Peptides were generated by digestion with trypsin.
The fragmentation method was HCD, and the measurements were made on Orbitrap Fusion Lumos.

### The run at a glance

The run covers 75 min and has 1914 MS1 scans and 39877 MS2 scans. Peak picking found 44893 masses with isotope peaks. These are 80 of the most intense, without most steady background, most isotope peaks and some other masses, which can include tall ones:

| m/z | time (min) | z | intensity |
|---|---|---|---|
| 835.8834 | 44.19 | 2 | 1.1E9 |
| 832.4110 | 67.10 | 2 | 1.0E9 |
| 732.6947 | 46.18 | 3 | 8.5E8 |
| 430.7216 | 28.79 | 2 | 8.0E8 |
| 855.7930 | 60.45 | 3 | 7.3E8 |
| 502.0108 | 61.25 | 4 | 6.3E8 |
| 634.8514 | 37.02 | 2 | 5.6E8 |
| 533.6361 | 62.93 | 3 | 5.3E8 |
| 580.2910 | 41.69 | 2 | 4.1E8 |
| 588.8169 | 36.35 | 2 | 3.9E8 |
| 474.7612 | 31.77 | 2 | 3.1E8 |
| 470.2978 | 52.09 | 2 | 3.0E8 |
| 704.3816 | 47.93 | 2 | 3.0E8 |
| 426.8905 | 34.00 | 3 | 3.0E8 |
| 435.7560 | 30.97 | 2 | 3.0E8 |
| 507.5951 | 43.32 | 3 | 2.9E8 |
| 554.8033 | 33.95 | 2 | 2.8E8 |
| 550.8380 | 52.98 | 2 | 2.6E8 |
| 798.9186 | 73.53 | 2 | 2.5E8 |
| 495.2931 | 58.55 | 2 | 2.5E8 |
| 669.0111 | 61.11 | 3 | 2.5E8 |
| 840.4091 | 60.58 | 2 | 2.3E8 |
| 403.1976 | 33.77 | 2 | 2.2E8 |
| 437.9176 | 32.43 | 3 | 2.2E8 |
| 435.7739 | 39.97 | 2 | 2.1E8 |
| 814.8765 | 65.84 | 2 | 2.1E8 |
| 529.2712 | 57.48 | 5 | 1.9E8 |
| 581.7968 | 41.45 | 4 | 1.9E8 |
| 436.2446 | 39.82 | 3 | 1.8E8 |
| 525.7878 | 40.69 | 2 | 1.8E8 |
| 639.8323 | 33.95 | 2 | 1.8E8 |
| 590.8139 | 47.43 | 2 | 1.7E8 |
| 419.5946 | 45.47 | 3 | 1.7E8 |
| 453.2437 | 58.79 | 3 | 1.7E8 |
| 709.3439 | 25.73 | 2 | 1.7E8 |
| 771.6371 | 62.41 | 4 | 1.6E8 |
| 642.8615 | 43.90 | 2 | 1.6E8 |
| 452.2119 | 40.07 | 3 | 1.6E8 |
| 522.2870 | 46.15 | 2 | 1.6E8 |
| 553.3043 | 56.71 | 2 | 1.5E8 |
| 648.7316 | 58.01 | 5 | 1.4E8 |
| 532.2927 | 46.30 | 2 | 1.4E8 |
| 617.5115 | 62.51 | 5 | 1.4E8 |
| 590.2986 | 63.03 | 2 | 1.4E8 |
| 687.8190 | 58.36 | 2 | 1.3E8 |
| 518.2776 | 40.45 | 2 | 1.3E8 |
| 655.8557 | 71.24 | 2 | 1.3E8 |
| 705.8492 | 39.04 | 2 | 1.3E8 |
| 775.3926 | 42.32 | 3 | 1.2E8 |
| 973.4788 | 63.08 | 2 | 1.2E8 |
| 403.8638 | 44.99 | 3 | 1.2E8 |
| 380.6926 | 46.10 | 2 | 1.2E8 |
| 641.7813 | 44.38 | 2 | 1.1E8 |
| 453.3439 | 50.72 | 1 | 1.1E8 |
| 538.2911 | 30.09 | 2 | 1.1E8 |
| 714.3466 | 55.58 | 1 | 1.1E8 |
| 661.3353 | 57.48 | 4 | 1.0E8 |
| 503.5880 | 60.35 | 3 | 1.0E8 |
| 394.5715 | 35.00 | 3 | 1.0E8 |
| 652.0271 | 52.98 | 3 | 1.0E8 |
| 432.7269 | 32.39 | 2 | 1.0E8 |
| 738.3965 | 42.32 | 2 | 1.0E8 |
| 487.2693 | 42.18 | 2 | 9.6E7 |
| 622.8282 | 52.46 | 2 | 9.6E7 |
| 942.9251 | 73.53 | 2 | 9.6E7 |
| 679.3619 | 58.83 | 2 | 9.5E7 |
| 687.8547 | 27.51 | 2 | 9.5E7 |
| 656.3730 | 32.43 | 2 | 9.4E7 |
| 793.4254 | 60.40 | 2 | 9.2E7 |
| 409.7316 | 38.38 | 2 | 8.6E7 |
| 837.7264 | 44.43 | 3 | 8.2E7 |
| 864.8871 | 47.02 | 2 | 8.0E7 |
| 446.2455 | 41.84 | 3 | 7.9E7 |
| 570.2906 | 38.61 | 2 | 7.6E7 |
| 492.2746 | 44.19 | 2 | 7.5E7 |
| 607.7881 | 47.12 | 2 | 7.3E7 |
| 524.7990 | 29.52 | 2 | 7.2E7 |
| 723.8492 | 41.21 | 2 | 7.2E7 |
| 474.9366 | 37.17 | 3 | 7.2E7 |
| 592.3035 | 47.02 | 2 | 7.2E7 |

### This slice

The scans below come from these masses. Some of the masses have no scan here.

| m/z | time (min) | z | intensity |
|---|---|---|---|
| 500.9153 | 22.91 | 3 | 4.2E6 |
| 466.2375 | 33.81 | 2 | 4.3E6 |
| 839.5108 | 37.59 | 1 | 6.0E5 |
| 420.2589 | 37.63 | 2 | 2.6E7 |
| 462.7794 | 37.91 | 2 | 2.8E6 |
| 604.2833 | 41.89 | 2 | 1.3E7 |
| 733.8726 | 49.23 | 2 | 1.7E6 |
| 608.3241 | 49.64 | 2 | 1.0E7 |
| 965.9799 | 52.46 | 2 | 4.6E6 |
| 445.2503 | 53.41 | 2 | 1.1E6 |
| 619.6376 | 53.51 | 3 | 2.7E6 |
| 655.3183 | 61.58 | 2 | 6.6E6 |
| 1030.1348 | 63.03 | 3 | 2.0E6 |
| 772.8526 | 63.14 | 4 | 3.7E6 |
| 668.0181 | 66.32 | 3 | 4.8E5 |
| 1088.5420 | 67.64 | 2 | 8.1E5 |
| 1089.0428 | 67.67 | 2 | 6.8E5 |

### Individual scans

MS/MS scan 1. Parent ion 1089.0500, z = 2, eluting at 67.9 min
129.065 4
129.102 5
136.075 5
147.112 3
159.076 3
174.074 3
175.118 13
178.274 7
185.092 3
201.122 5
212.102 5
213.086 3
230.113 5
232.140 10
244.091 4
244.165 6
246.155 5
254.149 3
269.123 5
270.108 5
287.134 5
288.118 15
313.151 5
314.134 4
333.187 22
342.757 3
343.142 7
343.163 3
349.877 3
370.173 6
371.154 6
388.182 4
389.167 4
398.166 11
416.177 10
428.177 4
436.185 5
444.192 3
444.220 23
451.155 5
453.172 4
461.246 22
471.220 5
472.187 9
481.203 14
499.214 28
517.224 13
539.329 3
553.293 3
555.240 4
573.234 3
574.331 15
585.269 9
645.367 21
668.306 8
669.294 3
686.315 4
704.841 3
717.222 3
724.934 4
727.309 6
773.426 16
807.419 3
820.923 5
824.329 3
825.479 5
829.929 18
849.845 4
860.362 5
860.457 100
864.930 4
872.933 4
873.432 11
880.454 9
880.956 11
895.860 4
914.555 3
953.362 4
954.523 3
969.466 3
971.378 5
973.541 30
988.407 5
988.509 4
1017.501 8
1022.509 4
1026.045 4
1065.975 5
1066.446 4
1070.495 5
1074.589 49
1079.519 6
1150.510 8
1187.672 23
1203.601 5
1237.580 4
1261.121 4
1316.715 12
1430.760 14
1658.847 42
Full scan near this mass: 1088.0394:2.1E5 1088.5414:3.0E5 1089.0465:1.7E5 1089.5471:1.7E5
Shortlist:
- GATGETPMNELTISQALQSAR via the M+2 peak, probable
Fragment ions: y1 175.118, y2 246.155, y3 333.187, y4 461.246, y5 574.331, y6 645.367, y7 773.426, y8 860.457, y9 973.541, y10 1074.589, y11 1187.672, y12 1316.715, y13 1430.760, y15 1658.847, y15 2+ 829.929, y16 2+ 880.454, b2 129.065, b3 230.113, b4 287.134, b5 416.177, b6 517.224, b10 988.407, y4-NH3 444.220, y15-H2O 2+ 820.923, b3-H2O 212.102, b4-H2O 269.123, b5-H2O 398.166, b6-H2O 499.214, b8-H2O 727.309, b10-NH3 971.378, a5 388.182, prec-NH3 2+ 1079.519, internal-TG 159.076, internal-IS 201.122, internal-NE 244.091, internal-TGE-H2O 270.108, internal-TGE 288.118, internal-PMN 343.142, internal-TGET 389.167, internal-TPMN 444.192, internal-PMNE 472.187, internal-PMNEL 585.269, internal-PMNELT 686.315, y16 2+ isotope 880.956

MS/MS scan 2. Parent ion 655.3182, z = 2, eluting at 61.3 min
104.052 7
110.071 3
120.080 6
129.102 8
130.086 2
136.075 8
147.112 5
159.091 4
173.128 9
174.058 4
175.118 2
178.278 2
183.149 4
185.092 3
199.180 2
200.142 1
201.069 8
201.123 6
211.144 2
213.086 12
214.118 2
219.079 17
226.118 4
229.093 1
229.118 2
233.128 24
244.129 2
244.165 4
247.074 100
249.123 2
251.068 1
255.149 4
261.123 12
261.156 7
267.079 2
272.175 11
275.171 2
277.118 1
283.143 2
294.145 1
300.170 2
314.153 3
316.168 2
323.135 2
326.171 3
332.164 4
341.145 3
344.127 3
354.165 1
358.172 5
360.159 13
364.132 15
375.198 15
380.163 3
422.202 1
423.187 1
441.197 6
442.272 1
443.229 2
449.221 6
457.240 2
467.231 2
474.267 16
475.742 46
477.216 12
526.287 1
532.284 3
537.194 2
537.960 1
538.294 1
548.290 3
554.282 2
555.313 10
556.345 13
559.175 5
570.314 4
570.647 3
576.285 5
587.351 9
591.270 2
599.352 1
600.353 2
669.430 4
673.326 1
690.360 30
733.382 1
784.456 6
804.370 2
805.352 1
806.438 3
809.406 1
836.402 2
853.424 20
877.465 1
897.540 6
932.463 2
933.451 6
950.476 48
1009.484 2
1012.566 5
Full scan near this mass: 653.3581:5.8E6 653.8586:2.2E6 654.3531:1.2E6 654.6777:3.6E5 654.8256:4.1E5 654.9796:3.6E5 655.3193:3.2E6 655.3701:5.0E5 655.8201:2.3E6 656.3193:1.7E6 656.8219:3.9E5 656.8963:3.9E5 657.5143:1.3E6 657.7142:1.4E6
Shortlist:
- MDIPYCIVNNK, secure
Fragment ions: y1 147.112, y2 261.156, y3 375.198, y4 474.267, y5 587.351, y6 690.360, y7 853.424, y8 950.476, y8 2+ 475.742, y9 2+ 532.284, b2 247.074, b3 360.159, y1-H2O 129.102, y1-NH3 130.086, y2-NH3 244.129, y3-NH3 358.172, y4-NH3 457.240, y7-NH3 836.402, y8-NH3 933.451, y8-NH3 2+ 467.231, a2 219.079, a3 332.164, internal-IP-CO 183.149, internal-DI-CO 201.123, internal-IP 211.144, internal-VN 214.118, internal-NN 229.093, internal-DI 229.118, internal-PY-CO 233.128, internal-PY 261.123, internal-YC 267.079, internal-CIV 316.168, internal-DIP 326.171, internal-PYC 364.132, internal-YCI 380.163, internal-IPYC 477.216, internal-PYCIV 576.285, M immonium 104.052, Y immonium 136.075

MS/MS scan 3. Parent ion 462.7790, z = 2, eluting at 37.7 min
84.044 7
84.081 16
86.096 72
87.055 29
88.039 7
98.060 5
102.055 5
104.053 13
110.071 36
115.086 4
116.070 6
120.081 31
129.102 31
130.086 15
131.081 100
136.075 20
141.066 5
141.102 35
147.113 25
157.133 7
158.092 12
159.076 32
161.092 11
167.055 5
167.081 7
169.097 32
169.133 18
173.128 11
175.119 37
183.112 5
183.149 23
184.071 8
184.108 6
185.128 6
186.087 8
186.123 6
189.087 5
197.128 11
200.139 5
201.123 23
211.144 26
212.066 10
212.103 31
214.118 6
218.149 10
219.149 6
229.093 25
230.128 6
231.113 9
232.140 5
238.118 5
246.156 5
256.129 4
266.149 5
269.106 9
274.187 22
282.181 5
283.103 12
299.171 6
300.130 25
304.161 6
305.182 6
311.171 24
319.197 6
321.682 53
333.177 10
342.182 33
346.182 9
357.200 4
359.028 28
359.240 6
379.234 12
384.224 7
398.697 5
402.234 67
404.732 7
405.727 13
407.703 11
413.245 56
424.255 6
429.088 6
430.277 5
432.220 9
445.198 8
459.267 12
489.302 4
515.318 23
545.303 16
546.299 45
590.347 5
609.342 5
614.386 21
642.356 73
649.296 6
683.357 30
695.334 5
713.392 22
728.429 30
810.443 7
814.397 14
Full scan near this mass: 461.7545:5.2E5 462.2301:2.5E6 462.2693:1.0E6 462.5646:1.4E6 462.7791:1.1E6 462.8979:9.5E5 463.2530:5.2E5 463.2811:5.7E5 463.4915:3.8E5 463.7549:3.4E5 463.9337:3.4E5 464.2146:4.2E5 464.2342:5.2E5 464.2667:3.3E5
Shortlist:
- VPNVLPSAK, secure
Fragment ions: y1 147.113, y2 218.149, y3 305.182, y4 402.234, y5 515.318, y6 614.386, y7 728.429, y8 2+ 413.245, b2 197.128, b3 311.171, y1-H2O 129.102, y1-NH3 130.086, y2-H2O 200.139, y2-NH3 201.123, y4-H2O 384.224, y8-NH3 2+ 404.732, a2 169.133, internal-PSA-H2O 238.118, internal-PSA 256.129, internal-PNVL 424.255, K-NH3 immonium 84.081, L/I immonium 86.096, N immonium 87.055

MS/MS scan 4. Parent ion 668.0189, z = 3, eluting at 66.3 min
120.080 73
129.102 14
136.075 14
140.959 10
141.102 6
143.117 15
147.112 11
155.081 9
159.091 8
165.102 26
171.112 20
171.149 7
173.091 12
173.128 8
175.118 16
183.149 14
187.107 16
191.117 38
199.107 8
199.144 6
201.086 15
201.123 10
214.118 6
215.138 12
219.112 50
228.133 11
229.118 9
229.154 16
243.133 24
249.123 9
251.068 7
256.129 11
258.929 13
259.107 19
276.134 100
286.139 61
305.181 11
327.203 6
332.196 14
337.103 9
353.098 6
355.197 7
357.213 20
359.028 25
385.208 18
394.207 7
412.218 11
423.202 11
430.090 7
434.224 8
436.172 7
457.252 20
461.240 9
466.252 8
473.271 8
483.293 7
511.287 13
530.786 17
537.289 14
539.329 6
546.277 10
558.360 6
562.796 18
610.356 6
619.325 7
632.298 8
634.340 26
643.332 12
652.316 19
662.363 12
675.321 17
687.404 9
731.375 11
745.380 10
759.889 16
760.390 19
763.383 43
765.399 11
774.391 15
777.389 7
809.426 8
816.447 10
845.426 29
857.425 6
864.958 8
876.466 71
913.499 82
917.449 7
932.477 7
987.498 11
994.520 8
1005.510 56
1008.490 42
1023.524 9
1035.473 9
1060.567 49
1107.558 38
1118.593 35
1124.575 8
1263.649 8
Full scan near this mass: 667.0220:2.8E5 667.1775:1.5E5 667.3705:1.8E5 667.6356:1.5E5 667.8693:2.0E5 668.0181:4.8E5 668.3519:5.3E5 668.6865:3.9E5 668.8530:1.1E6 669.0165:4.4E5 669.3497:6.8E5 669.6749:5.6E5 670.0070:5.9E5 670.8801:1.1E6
Shortlist:
- VADVVGPTGVVYAVEFSHR, secure
Fragment ions: y1 175.118, y4 546.277, y5 675.321, y6 774.391, y7 845.426, y8 1008.490, y9 1107.558, y11 1263.649, y13 2+ 731.375, y14 2+ 759.889, y15 2+ 809.426, b2 171.112, b3 286.139, b4 385.208, a2 143.117, a4 357.213, internal-GPT 256.129, internal-VGPT 355.197, F immonium 120.080, Y immonium 136.075, y14 2+ isotope 760.390

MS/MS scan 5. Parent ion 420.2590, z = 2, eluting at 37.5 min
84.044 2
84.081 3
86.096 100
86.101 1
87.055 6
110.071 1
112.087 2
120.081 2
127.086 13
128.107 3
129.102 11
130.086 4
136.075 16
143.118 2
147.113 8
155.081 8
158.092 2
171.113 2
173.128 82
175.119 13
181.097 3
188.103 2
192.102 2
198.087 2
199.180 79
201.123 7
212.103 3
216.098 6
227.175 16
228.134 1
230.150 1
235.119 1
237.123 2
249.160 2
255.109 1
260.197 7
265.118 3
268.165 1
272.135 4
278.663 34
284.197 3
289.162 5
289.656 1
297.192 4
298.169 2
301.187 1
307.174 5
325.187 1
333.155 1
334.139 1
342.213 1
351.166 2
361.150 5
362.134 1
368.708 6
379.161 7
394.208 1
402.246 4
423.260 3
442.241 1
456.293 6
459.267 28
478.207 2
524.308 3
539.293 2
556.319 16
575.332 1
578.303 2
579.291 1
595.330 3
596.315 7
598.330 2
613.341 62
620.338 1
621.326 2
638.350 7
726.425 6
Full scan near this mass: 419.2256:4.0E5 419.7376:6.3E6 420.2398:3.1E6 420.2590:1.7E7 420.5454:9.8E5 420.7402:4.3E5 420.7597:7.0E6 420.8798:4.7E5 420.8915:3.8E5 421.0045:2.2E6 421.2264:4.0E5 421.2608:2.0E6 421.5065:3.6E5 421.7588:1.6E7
Shortlist:
- LLGPGLNR, secure
Fragment ions: y1 175.119, y2 289.162, y3 402.246, y4 459.267, y5 556.319, y5 2+ 278.663, y6 613.341, y6 2+ 307.174, y7 726.425, b2 227.175, b3 284.197, y1-NH3 158.092, y2-NH3 272.135, y4-NH3 442.241, y5-NH3 539.293, y6-NH3 596.315, a2 199.180, internal-GP-CO 127.086, internal-LG-CO 143.118, internal-GP 155.081, internal-LG 171.113, internal-GPG 212.103, internal-LN 228.134, internal-LGP 268.165, internal-LGPG 325.187, L/I immonium 86.096, N immonium 87.055, R-NH3 immonium 112.087

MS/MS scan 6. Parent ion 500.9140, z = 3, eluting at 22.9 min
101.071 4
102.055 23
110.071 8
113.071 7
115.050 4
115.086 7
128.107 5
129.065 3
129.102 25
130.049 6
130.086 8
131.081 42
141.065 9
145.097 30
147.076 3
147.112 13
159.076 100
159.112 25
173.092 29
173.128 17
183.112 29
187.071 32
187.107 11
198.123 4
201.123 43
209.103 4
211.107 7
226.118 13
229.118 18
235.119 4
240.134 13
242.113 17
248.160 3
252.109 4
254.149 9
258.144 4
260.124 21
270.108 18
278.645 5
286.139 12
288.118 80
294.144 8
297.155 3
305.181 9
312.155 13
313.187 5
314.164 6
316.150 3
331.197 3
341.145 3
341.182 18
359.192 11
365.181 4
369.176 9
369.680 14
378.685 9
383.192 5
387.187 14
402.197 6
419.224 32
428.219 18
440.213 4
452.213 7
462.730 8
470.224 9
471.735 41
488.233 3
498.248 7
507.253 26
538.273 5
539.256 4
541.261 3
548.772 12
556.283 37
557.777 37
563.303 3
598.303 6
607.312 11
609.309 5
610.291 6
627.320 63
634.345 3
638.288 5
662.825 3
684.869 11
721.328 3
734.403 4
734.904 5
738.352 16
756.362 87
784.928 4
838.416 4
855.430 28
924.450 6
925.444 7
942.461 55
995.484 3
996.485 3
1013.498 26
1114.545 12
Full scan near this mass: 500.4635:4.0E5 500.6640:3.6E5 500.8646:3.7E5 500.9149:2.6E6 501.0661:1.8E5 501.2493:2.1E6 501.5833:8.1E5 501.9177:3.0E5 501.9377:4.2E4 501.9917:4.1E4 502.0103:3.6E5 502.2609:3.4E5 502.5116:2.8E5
Shortlist: unidentified

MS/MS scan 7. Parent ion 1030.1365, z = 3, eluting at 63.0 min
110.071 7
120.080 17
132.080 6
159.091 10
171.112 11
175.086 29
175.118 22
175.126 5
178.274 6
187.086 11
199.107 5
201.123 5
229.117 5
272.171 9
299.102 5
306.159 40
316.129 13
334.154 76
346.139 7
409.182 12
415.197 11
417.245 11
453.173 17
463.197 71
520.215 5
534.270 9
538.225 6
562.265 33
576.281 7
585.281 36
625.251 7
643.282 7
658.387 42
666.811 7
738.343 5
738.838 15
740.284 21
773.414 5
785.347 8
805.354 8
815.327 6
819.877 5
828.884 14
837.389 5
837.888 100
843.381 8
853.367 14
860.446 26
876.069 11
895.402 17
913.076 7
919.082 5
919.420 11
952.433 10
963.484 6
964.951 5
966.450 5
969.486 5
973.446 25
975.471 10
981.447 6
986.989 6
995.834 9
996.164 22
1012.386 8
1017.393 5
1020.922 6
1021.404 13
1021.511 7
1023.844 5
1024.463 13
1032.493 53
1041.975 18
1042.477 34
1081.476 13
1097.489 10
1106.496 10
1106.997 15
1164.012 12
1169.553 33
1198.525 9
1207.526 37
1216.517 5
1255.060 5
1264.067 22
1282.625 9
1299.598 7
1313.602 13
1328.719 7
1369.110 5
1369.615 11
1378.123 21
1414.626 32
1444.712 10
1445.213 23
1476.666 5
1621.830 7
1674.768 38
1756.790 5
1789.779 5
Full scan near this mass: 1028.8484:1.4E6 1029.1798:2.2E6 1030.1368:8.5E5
Shortlist:
- FWEVISDEHGVDPTGSYHGDSDLQLER, secure
Fragment ions: y1 175.118, y3 417.245, y5 658.387, y6 773.414, y7 860.446, y8 975.471, y9 1032.493, y10 1169.553, y10 2+ 585.281, y11 2+ 666.811, y13 1476.666, y13 2+ 738.838, y15 1674.768, y15 2+ 837.888, y16 2+ 895.402, y18 2+ 973.446, y19 2+ 1041.975, y20 2+ 1106.496, y21 2+ 1164.012, y22 2+ 1207.526, y23 2+ 1264.067, y24 2+ 1313.602, y24 3+ 876.069, y25 2+ 1378.123, y25 3+ 919.082, b2 334.154, b3 463.197, b4 562.265, b11 1299.598, b12 1414.626, b16 1756.790, y15-H2O 2+ 828.884, y20-H2O 2+ 1097.489, y22-H2O 2+ 1198.525, y23-H2O 2+ 1255.060, y25-H2O 2+ 1369.110, y25-NH3 2+ 1369.615, a2 306.159, a4 534.270, prec-NH3 3+ 1024.463, internal-PT-CO 171.112, internal-PT 199.107, internal-IS 201.123, internal-EV 229.117, internal-WE 316.129, internal-HGVD 409.182, internal-WEV 415.197, internal-PTGSYH 643.282, H immonium 110.071, F immonium 120.080, W immonium 159.091, y25 3+ isotope 919.420, y19 2+ isotope 1042.477, y20 2+ isotope 1106.997

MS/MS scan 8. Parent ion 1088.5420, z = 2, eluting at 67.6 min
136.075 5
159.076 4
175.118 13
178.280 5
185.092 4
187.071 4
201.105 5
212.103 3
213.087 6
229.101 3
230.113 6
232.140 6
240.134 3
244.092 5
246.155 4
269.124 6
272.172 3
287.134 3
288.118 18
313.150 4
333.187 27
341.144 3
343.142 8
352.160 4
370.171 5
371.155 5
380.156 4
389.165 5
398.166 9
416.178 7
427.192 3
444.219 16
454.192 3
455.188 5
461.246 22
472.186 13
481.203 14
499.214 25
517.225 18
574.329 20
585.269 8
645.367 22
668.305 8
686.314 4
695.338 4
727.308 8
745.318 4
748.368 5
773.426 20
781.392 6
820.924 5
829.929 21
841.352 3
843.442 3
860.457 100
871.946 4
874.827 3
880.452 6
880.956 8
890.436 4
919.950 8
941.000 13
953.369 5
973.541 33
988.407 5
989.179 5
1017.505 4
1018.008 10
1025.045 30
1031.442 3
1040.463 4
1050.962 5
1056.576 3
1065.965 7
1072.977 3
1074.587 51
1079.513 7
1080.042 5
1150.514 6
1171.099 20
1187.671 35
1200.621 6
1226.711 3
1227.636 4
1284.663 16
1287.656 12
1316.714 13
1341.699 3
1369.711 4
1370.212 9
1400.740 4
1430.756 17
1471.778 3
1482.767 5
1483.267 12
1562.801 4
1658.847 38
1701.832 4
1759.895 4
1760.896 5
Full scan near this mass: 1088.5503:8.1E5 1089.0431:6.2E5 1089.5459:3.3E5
Shortlist:
- GATGETPMNELTISQALQSAR via the M+1 peak, secure
Fragment ions: y1 175.118, y2 246.155, y3 333.187, y4 461.246, y5 574.329, y6 645.367, y7 773.426, y8 860.457, y9 973.541, y10 1074.587, y11 1187.671, y12 1316.714, y13 1430.756, y15 1658.847, y15 2+ 829.929, y16 1759.895, y16 2+ 880.452, b3 230.113, b4 287.134, b5 416.178, b6 517.225, b8 745.318, b10 988.407, y4-NH3 444.219, y10-H2O 1056.576, y15-H2O 2+ 820.924, y16-NH3 2+ 871.946, b3-H2O 212.103, b4-H2O 269.124, b5-H2O 398.166, b6-H2O 499.214, b8-H2O 727.308, b9-H2O 841.352, internal-TG 159.076, internal-GE 187.071, internal-PM-CO 201.105, internal-PM 229.101, internal-NE 244.092, internal-TGE 288.118, internal-PMN 343.142, internal-TGET 389.165, internal-PMNE 472.186, internal-PMNEL 585.269, internal-PMNELT 686.314, y16 2+ isotope 880.956, y16 isotope 1760.896

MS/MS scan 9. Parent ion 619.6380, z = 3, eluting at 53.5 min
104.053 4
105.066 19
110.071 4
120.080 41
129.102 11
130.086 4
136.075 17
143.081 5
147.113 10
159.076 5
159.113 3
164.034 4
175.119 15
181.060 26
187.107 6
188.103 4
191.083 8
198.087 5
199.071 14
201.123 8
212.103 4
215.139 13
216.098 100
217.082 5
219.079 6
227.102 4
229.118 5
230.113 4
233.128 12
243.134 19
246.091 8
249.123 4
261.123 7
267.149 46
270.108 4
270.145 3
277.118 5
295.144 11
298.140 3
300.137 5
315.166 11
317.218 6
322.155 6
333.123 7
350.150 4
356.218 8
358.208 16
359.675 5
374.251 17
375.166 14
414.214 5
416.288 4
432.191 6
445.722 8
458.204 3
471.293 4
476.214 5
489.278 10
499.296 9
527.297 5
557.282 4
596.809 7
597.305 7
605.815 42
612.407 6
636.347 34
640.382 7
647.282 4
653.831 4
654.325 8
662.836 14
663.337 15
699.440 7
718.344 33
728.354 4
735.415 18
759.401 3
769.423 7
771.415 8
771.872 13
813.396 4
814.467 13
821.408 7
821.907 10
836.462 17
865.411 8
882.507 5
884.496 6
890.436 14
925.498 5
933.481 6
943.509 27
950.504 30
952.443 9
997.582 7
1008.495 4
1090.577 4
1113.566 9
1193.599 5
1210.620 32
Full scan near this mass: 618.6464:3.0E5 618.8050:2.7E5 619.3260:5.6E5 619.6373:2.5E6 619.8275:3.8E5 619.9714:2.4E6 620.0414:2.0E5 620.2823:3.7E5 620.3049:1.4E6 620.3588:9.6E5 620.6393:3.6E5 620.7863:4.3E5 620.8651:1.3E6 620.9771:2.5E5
Shortlist:
- SQVSMNPYNTVFDAKR, secure
Fragment ions: y1 175.119, y3 374.251, y4 489.278, y5 636.347, y6 735.415, y7 836.462, y8 950.504, y9 1113.566, y9 2+ 557.282, y10 1210.620, y10 2+ 605.815, y11 2+ 662.836, y12 2+ 728.354, y13 2+ 771.872, y14 2+ 821.408, b2 216.098, b3 315.166, b6 647.282, y8-NH3 933.481, y10-NH3 1193.599, y10-H2O 2+ 596.809, y10-NH3 2+ 597.305, y11-H2O 2+ 653.831, y11-NH3 2+ 654.325, b2-H2O 198.087, b2-NH3 199.071, b3-NH3 298.140, a2 188.103, internal-VS-CO 159.113, internal-VS 187.107, internal-SM-CO 191.083, internal-TV 201.123, internal-NP 212.103, internal-SM 219.079, internal-PY-CO 233.128, internal-MN 246.091, internal-PY 261.123, internal-SMN 333.123, internal-NPY 375.166, internal-VSMN 432.191, internal-PYNT 476.214, M immonium 104.053, F immonium 120.080, Y immonium 136.075, y11 2+ isotope 663.337, y14 2+ isotope 821.907

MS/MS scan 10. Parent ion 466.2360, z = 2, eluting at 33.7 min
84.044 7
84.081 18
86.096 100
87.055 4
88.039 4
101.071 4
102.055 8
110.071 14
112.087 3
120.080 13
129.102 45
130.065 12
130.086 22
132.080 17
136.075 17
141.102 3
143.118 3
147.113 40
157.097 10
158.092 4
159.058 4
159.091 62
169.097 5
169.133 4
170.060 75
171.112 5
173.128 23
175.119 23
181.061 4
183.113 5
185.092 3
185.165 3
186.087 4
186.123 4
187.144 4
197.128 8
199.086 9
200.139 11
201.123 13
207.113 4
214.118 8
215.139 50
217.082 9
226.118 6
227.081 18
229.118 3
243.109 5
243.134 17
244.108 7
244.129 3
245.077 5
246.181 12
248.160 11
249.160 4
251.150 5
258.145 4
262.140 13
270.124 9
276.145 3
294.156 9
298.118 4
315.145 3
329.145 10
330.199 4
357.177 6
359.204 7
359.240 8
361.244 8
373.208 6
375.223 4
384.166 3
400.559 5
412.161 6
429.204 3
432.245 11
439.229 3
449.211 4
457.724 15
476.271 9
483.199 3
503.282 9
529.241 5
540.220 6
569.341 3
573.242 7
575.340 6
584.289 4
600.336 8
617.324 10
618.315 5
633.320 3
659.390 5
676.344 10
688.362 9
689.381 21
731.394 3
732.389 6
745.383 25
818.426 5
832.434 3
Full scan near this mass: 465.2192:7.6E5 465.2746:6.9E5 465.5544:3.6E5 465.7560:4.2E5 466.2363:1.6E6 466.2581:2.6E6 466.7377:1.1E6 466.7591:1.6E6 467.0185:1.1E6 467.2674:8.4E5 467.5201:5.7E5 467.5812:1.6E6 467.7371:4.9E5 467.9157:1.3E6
Shortlist:
- WGANAGLDK, secure
Fragment ions: y1 147.113, y2 262.140, y3 375.223, y4 432.245, y5 503.282, y6 617.324, y7 688.362, y8 745.383, b2 244.108, b3 315.145, y1-H2O 129.102, y1-NH3 130.086, y2-H2O 244.129, b4-NH3 412.161, b5-NH3 483.199, b6-NH3 540.220, prec-NH3 2+ 457.724, internal-GAN 243.109, internal-AGLD 357.177, K-NH3 immonium 84.081, L/I immonium 86.096, N immonium 87.055, D immonium 88.039, W immonium 159.091

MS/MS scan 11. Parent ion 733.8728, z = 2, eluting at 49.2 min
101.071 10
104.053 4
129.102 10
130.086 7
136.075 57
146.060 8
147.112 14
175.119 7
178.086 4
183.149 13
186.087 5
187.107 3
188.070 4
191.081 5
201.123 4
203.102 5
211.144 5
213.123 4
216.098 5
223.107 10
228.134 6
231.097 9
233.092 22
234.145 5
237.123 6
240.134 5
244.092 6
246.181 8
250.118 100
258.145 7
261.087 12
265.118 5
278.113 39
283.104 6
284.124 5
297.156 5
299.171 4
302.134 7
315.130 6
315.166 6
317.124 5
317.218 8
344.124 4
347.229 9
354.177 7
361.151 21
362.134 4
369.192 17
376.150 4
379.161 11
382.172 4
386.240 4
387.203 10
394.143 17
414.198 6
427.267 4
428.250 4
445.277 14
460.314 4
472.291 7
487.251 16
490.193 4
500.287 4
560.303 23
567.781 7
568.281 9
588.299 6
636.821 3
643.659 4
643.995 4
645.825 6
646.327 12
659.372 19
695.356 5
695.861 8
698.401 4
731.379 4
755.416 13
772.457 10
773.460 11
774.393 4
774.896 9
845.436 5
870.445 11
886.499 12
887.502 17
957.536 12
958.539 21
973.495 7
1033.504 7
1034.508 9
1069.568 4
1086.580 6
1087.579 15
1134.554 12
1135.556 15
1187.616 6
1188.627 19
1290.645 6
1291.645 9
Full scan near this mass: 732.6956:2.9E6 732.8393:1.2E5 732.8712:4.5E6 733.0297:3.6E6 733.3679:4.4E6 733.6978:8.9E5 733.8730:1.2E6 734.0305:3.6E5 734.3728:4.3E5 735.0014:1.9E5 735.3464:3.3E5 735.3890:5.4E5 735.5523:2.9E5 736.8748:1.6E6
Shortlist:
- NYTEANLVDQAVK via the M+2 peak, secure
Fragment ions: y1 147.112, y2 246.181, y3 317.218, y4 445.277, y5 560.303, y6 659.372, y7 772.457, y8 886.499, y9 957.536, y10 1086.580, y11 1187.616, b2 278.113, b3 379.161, y1-H2O 129.102, y1-NH3 130.086, y4-H2O 427.267, y4-NH3 428.250, b2-NH3 261.087, b3-H2O 361.151, b3-NH3 362.134, b4-H2O 490.193, a2 250.118, internal-AN 186.087, internal-TE-CO 203.102, internal-DQ-CO 216.098, internal-NL 228.134, internal-TE 231.097, internal-YT-CO 237.123, internal-DQ 244.092, internal-YT 265.118, internal-TEA-H2O 284.124, internal-ANL 299.171, internal-TEA 302.134, internal-EAN 315.130, internal-VDQA 414.198, Q immonium 101.071, Y immonium 136.075, y7 isotope 773.460, y8 isotope 887.502, y9 isotope 958.539, y10 isotope 1087.579, y11 isotope 1188.627

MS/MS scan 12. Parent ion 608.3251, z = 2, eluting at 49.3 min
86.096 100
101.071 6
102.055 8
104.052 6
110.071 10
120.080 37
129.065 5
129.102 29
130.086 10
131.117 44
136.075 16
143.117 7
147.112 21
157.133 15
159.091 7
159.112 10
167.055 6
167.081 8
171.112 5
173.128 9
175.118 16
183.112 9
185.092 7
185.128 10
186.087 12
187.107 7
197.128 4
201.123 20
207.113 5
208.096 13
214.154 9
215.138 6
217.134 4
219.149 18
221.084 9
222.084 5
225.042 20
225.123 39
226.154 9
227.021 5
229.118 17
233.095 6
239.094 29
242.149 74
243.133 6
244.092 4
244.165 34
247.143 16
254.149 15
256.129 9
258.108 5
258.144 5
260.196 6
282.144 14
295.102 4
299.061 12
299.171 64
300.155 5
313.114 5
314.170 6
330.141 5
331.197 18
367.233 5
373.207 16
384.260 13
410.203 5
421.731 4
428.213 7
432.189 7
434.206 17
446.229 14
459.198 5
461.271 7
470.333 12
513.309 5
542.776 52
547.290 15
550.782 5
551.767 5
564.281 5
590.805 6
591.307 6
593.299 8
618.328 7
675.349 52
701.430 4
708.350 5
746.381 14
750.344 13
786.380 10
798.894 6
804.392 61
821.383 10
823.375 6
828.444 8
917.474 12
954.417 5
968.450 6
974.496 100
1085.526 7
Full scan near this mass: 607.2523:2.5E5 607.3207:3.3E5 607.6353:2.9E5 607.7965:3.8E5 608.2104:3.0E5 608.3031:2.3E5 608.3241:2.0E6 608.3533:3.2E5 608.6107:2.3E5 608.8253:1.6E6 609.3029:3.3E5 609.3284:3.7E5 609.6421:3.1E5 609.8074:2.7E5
Shortlist:
- IQGIEGALCSPK, secure
Fragment ions: y1 147.112, y2 244.165, y3 331.197, y4 434.206, y5 547.290, y6 618.328, y7 675.349, y8 804.392, y9 917.474, y10 974.496, b2 242.149, b3 299.171, y1-H2O 129.102, y1-NH3 130.086, y2-H2O 226.154, y3-NH3 314.170, y8-H2O 786.380, y11-NH3 1085.526, y11-H2O 2+ 542.776, b2-NH3 225.123, b3-NH3 282.144, a2 214.154, internal-GA 129.065, internal-GI-CO 143.117, internal-AL-CO 157.133, internal-SP-H2O 167.081, internal-GI 171.112, internal-SP 185.092, internal-AL 185.128, internal-QG 186.087, internal-IE-CO 215.138, internal-IE 243.133, internal-EGA 258.108, internal-GIE 300.155, internal-QGIE 428.213, L/I immonium 86.096, Q immonium 101.071, E immonium 102.055

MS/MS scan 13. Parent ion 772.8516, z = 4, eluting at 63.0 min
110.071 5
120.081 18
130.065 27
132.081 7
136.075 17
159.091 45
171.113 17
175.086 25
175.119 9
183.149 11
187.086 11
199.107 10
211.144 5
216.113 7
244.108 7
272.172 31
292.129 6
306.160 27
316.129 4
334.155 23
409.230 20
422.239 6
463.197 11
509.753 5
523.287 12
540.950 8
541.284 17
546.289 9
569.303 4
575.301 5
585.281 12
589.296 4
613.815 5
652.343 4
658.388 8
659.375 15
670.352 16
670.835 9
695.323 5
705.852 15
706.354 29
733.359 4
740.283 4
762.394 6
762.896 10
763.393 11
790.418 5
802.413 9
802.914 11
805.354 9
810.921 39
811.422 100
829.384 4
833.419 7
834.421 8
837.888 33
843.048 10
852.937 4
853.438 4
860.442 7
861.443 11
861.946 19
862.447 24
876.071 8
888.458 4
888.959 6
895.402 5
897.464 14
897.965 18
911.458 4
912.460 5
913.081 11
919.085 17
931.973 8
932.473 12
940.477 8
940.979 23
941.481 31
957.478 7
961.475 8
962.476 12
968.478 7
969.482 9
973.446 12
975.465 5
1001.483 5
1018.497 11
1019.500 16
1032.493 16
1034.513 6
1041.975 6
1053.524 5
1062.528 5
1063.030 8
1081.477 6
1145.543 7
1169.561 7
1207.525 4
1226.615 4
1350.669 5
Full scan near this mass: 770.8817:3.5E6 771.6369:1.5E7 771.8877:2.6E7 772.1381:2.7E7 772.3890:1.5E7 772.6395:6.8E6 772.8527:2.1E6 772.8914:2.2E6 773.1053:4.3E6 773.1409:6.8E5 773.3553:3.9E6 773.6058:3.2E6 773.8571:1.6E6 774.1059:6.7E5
Same neutral mass as scan 7, at another charge and at about the same time. The peaks in common include scan 7's y10 2+, y15 2+, y16 2+, y18 2+, y19 2+, y22 2+, y24 3+ and y25 3+.
Shortlist:
- FWEVISDEHGVDPTGSYHGDSDLQLER, secure
Fragment ions: y1 175.119, y5 658.388, y7 860.442, y8 975.465, y9 1032.493, y10 1169.561, y10 2+ 585.281, y15 2+ 837.888, y16 2+ 895.402, y18 2+ 973.446, y19 2+ 1041.975, y22 2+ 1207.525, y22 3+ 805.354, y23 3+ 843.048, y24 3+ 876.071, y25 3+ 919.085, b2 334.155, b3 463.197, a2 306.160, H immonium 110.071, F immonium 120.081, Y immonium 136.075, W immonium 159.091

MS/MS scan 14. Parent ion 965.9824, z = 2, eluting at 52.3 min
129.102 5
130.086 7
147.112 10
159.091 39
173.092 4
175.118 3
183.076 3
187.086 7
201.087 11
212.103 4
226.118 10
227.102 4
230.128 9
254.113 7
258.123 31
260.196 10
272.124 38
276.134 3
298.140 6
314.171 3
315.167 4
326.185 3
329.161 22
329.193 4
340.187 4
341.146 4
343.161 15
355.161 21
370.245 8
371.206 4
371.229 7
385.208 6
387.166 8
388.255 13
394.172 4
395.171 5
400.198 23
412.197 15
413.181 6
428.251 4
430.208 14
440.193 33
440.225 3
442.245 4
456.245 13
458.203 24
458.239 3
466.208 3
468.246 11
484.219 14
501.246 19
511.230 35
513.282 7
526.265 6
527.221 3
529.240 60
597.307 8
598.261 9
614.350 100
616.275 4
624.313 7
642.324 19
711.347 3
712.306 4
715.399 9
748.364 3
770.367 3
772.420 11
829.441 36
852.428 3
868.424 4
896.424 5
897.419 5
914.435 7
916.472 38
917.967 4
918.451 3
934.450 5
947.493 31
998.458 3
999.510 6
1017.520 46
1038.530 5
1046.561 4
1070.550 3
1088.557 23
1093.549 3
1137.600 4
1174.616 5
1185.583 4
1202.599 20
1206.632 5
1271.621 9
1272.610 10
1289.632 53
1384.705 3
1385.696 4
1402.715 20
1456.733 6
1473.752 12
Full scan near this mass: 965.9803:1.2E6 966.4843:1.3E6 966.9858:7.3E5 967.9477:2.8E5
Shortlist:
- EAAWAISNATSGGTPEQIK, secure
Fragment ions: y1 147.112, y2 260.196, y3 388.255, y5 614.350, y6 715.399, y7 772.420, y8 829.441, y9 916.472, y10 1017.520, y11 1088.557, y12 1202.599, y13 1289.632, y14 1402.715, y15 1473.752, b2 201.087, b3 272.124, b4 458.203, b5 529.240, b6 642.324, b9 914.435, y1-H2O 129.102, y1-NH3 130.086, y3-H2O 370.245, y3-NH3 371.229, y10-H2O 999.510, y11-H2O 1070.550, y12-NH3 1185.583, y13-H2O 1271.621, y13-NH3 1272.610, y14-H2O 1384.705, y14-NH3 1385.696, y15-NH3 1456.733, b2-H2O 183.076, b3-H2O 254.113, b4-H2O 440.193, b5-H2O 511.230, b6-H2O 624.313, b7-H2O 711.347, b9-H2O 896.424, b10-NH3 998.458, a2 173.092, a4 430.208, a5 501.246, internal-PE 227.102, internal-AW-CO 230.128, internal-AW 258.123, internal-ISN 315.167, internal-AAW 329.161, internal-PEQ 355.161, internal-WAI 371.206, internal-AAWA 400.198, internal-AWAI 442.245, internal-WAIS 458.239, internal-PEQI 468.246, W immonium 159.091

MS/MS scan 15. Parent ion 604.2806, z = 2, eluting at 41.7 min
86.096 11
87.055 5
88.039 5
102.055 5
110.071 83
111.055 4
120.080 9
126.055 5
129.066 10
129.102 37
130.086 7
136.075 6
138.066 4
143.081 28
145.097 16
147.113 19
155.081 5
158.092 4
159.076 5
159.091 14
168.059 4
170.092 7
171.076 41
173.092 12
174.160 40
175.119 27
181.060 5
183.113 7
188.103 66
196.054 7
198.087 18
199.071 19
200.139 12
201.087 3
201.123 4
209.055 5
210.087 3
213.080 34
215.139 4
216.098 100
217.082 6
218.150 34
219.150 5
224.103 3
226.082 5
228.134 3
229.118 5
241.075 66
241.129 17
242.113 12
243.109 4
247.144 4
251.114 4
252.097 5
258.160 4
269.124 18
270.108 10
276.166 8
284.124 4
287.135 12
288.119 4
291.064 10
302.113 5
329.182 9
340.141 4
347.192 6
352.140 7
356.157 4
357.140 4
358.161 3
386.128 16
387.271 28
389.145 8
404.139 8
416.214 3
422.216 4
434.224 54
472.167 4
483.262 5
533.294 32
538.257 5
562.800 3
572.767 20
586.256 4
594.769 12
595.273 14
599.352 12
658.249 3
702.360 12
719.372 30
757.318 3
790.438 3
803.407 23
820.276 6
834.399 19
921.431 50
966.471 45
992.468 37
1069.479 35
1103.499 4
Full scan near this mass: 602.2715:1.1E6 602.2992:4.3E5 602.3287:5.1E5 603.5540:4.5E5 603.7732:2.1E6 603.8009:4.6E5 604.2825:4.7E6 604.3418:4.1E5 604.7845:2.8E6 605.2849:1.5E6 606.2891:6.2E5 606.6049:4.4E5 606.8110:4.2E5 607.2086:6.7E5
Shortlist:
- HCYTCPDLVR via the M+1 peak, probable
Fragment ions: y1 175.119, y3 387.271, y5 599.352, y6 702.360, y7 803.407, y8 966.471, y9 1069.479, b2 241.075, b3 404.139, b7 820.276, y1-NH3 158.092, b3-H2O 386.128, a2 213.080, prec-H2O 2+ 594.769, L/I immonium 86.096, D immonium 88.039, H immonium 110.071, Y immonium 136.075, prec-H2O 2+ isotope 595.273

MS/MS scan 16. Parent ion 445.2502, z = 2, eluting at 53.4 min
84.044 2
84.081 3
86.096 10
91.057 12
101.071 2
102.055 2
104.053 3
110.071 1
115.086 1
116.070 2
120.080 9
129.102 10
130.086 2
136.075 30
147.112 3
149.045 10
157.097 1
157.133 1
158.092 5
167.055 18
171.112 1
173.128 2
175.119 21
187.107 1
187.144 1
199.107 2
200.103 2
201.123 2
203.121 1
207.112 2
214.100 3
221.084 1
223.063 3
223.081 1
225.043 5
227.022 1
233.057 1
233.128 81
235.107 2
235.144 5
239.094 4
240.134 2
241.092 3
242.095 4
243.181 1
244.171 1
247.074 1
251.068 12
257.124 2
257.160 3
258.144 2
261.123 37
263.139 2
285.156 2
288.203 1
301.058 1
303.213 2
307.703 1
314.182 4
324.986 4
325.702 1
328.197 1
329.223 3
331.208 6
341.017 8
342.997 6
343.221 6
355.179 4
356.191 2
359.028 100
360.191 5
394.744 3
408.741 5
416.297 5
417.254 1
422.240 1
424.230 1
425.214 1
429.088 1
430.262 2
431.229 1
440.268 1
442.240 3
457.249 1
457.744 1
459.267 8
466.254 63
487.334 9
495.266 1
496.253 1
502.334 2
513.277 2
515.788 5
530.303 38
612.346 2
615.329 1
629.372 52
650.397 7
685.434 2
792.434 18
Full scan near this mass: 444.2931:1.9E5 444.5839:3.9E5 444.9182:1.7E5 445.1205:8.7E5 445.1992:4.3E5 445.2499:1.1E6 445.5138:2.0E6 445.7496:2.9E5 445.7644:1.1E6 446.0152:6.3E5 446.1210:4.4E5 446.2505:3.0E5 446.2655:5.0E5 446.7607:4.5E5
Shortlist:
- PYVAQGVR, secure
Fragment ions: y1 175.119, y3 331.208, y4 459.267, y5 530.303, y6 629.372, y7 792.434, b2 261.123, b3 360.191, b4 431.229, y1-NH3 158.092, y2-NH3 257.160, y3-NH3 314.182, y4-NH3 442.240, y5-NH3 513.277, y6-NH3 612.346, a2 233.128, internal-GV-CO 129.102, internal-GV 157.097, internal-VA 171.112, internal-AQ 200.103, internal-YV-CO 235.144, internal-AQG 257.124, internal-YV 263.139, internal-QGV 285.156, internal-VAQG 356.191, Q-NH3 immonium 84.044, Q immonium 101.071, Y immonium 136.075

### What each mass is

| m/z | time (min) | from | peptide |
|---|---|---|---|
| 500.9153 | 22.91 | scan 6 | unassigned |
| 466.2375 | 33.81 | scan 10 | WGANAGLDK |
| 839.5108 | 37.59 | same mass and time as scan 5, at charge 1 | LLGPGLNR |
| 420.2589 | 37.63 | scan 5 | LLGPGLNR |
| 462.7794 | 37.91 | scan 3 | VPNVLPSAK |
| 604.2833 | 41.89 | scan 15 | HCYTCPDLVR via the M+1 peak |
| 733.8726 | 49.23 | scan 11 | NYTEANLVDQAVK via the M+2 peak |
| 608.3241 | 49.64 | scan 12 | IQGIEGALCSPK |
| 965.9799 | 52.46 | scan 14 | EAAWAISNATSGGTPEQIK |
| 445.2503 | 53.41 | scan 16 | PYVAQGVR |
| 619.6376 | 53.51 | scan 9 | SQVSMNPYNTVFDAKR |
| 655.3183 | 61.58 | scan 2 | MDIPYCIVNNK |
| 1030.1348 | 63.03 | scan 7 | FWEVISDEHGVDPTGSYHGDSDLQLER |
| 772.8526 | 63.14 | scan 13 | FWEVISDEHGVDPTGSYHGDSDLQLER |
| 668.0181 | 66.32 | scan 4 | VADVVGPTGVVYAVEFSHR |
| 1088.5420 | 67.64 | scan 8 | GATGETPMNELTISQALQSAR via the M+1 peak |
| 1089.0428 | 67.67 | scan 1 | GATGETPMNELTISQALQSAR via the M+2 peak |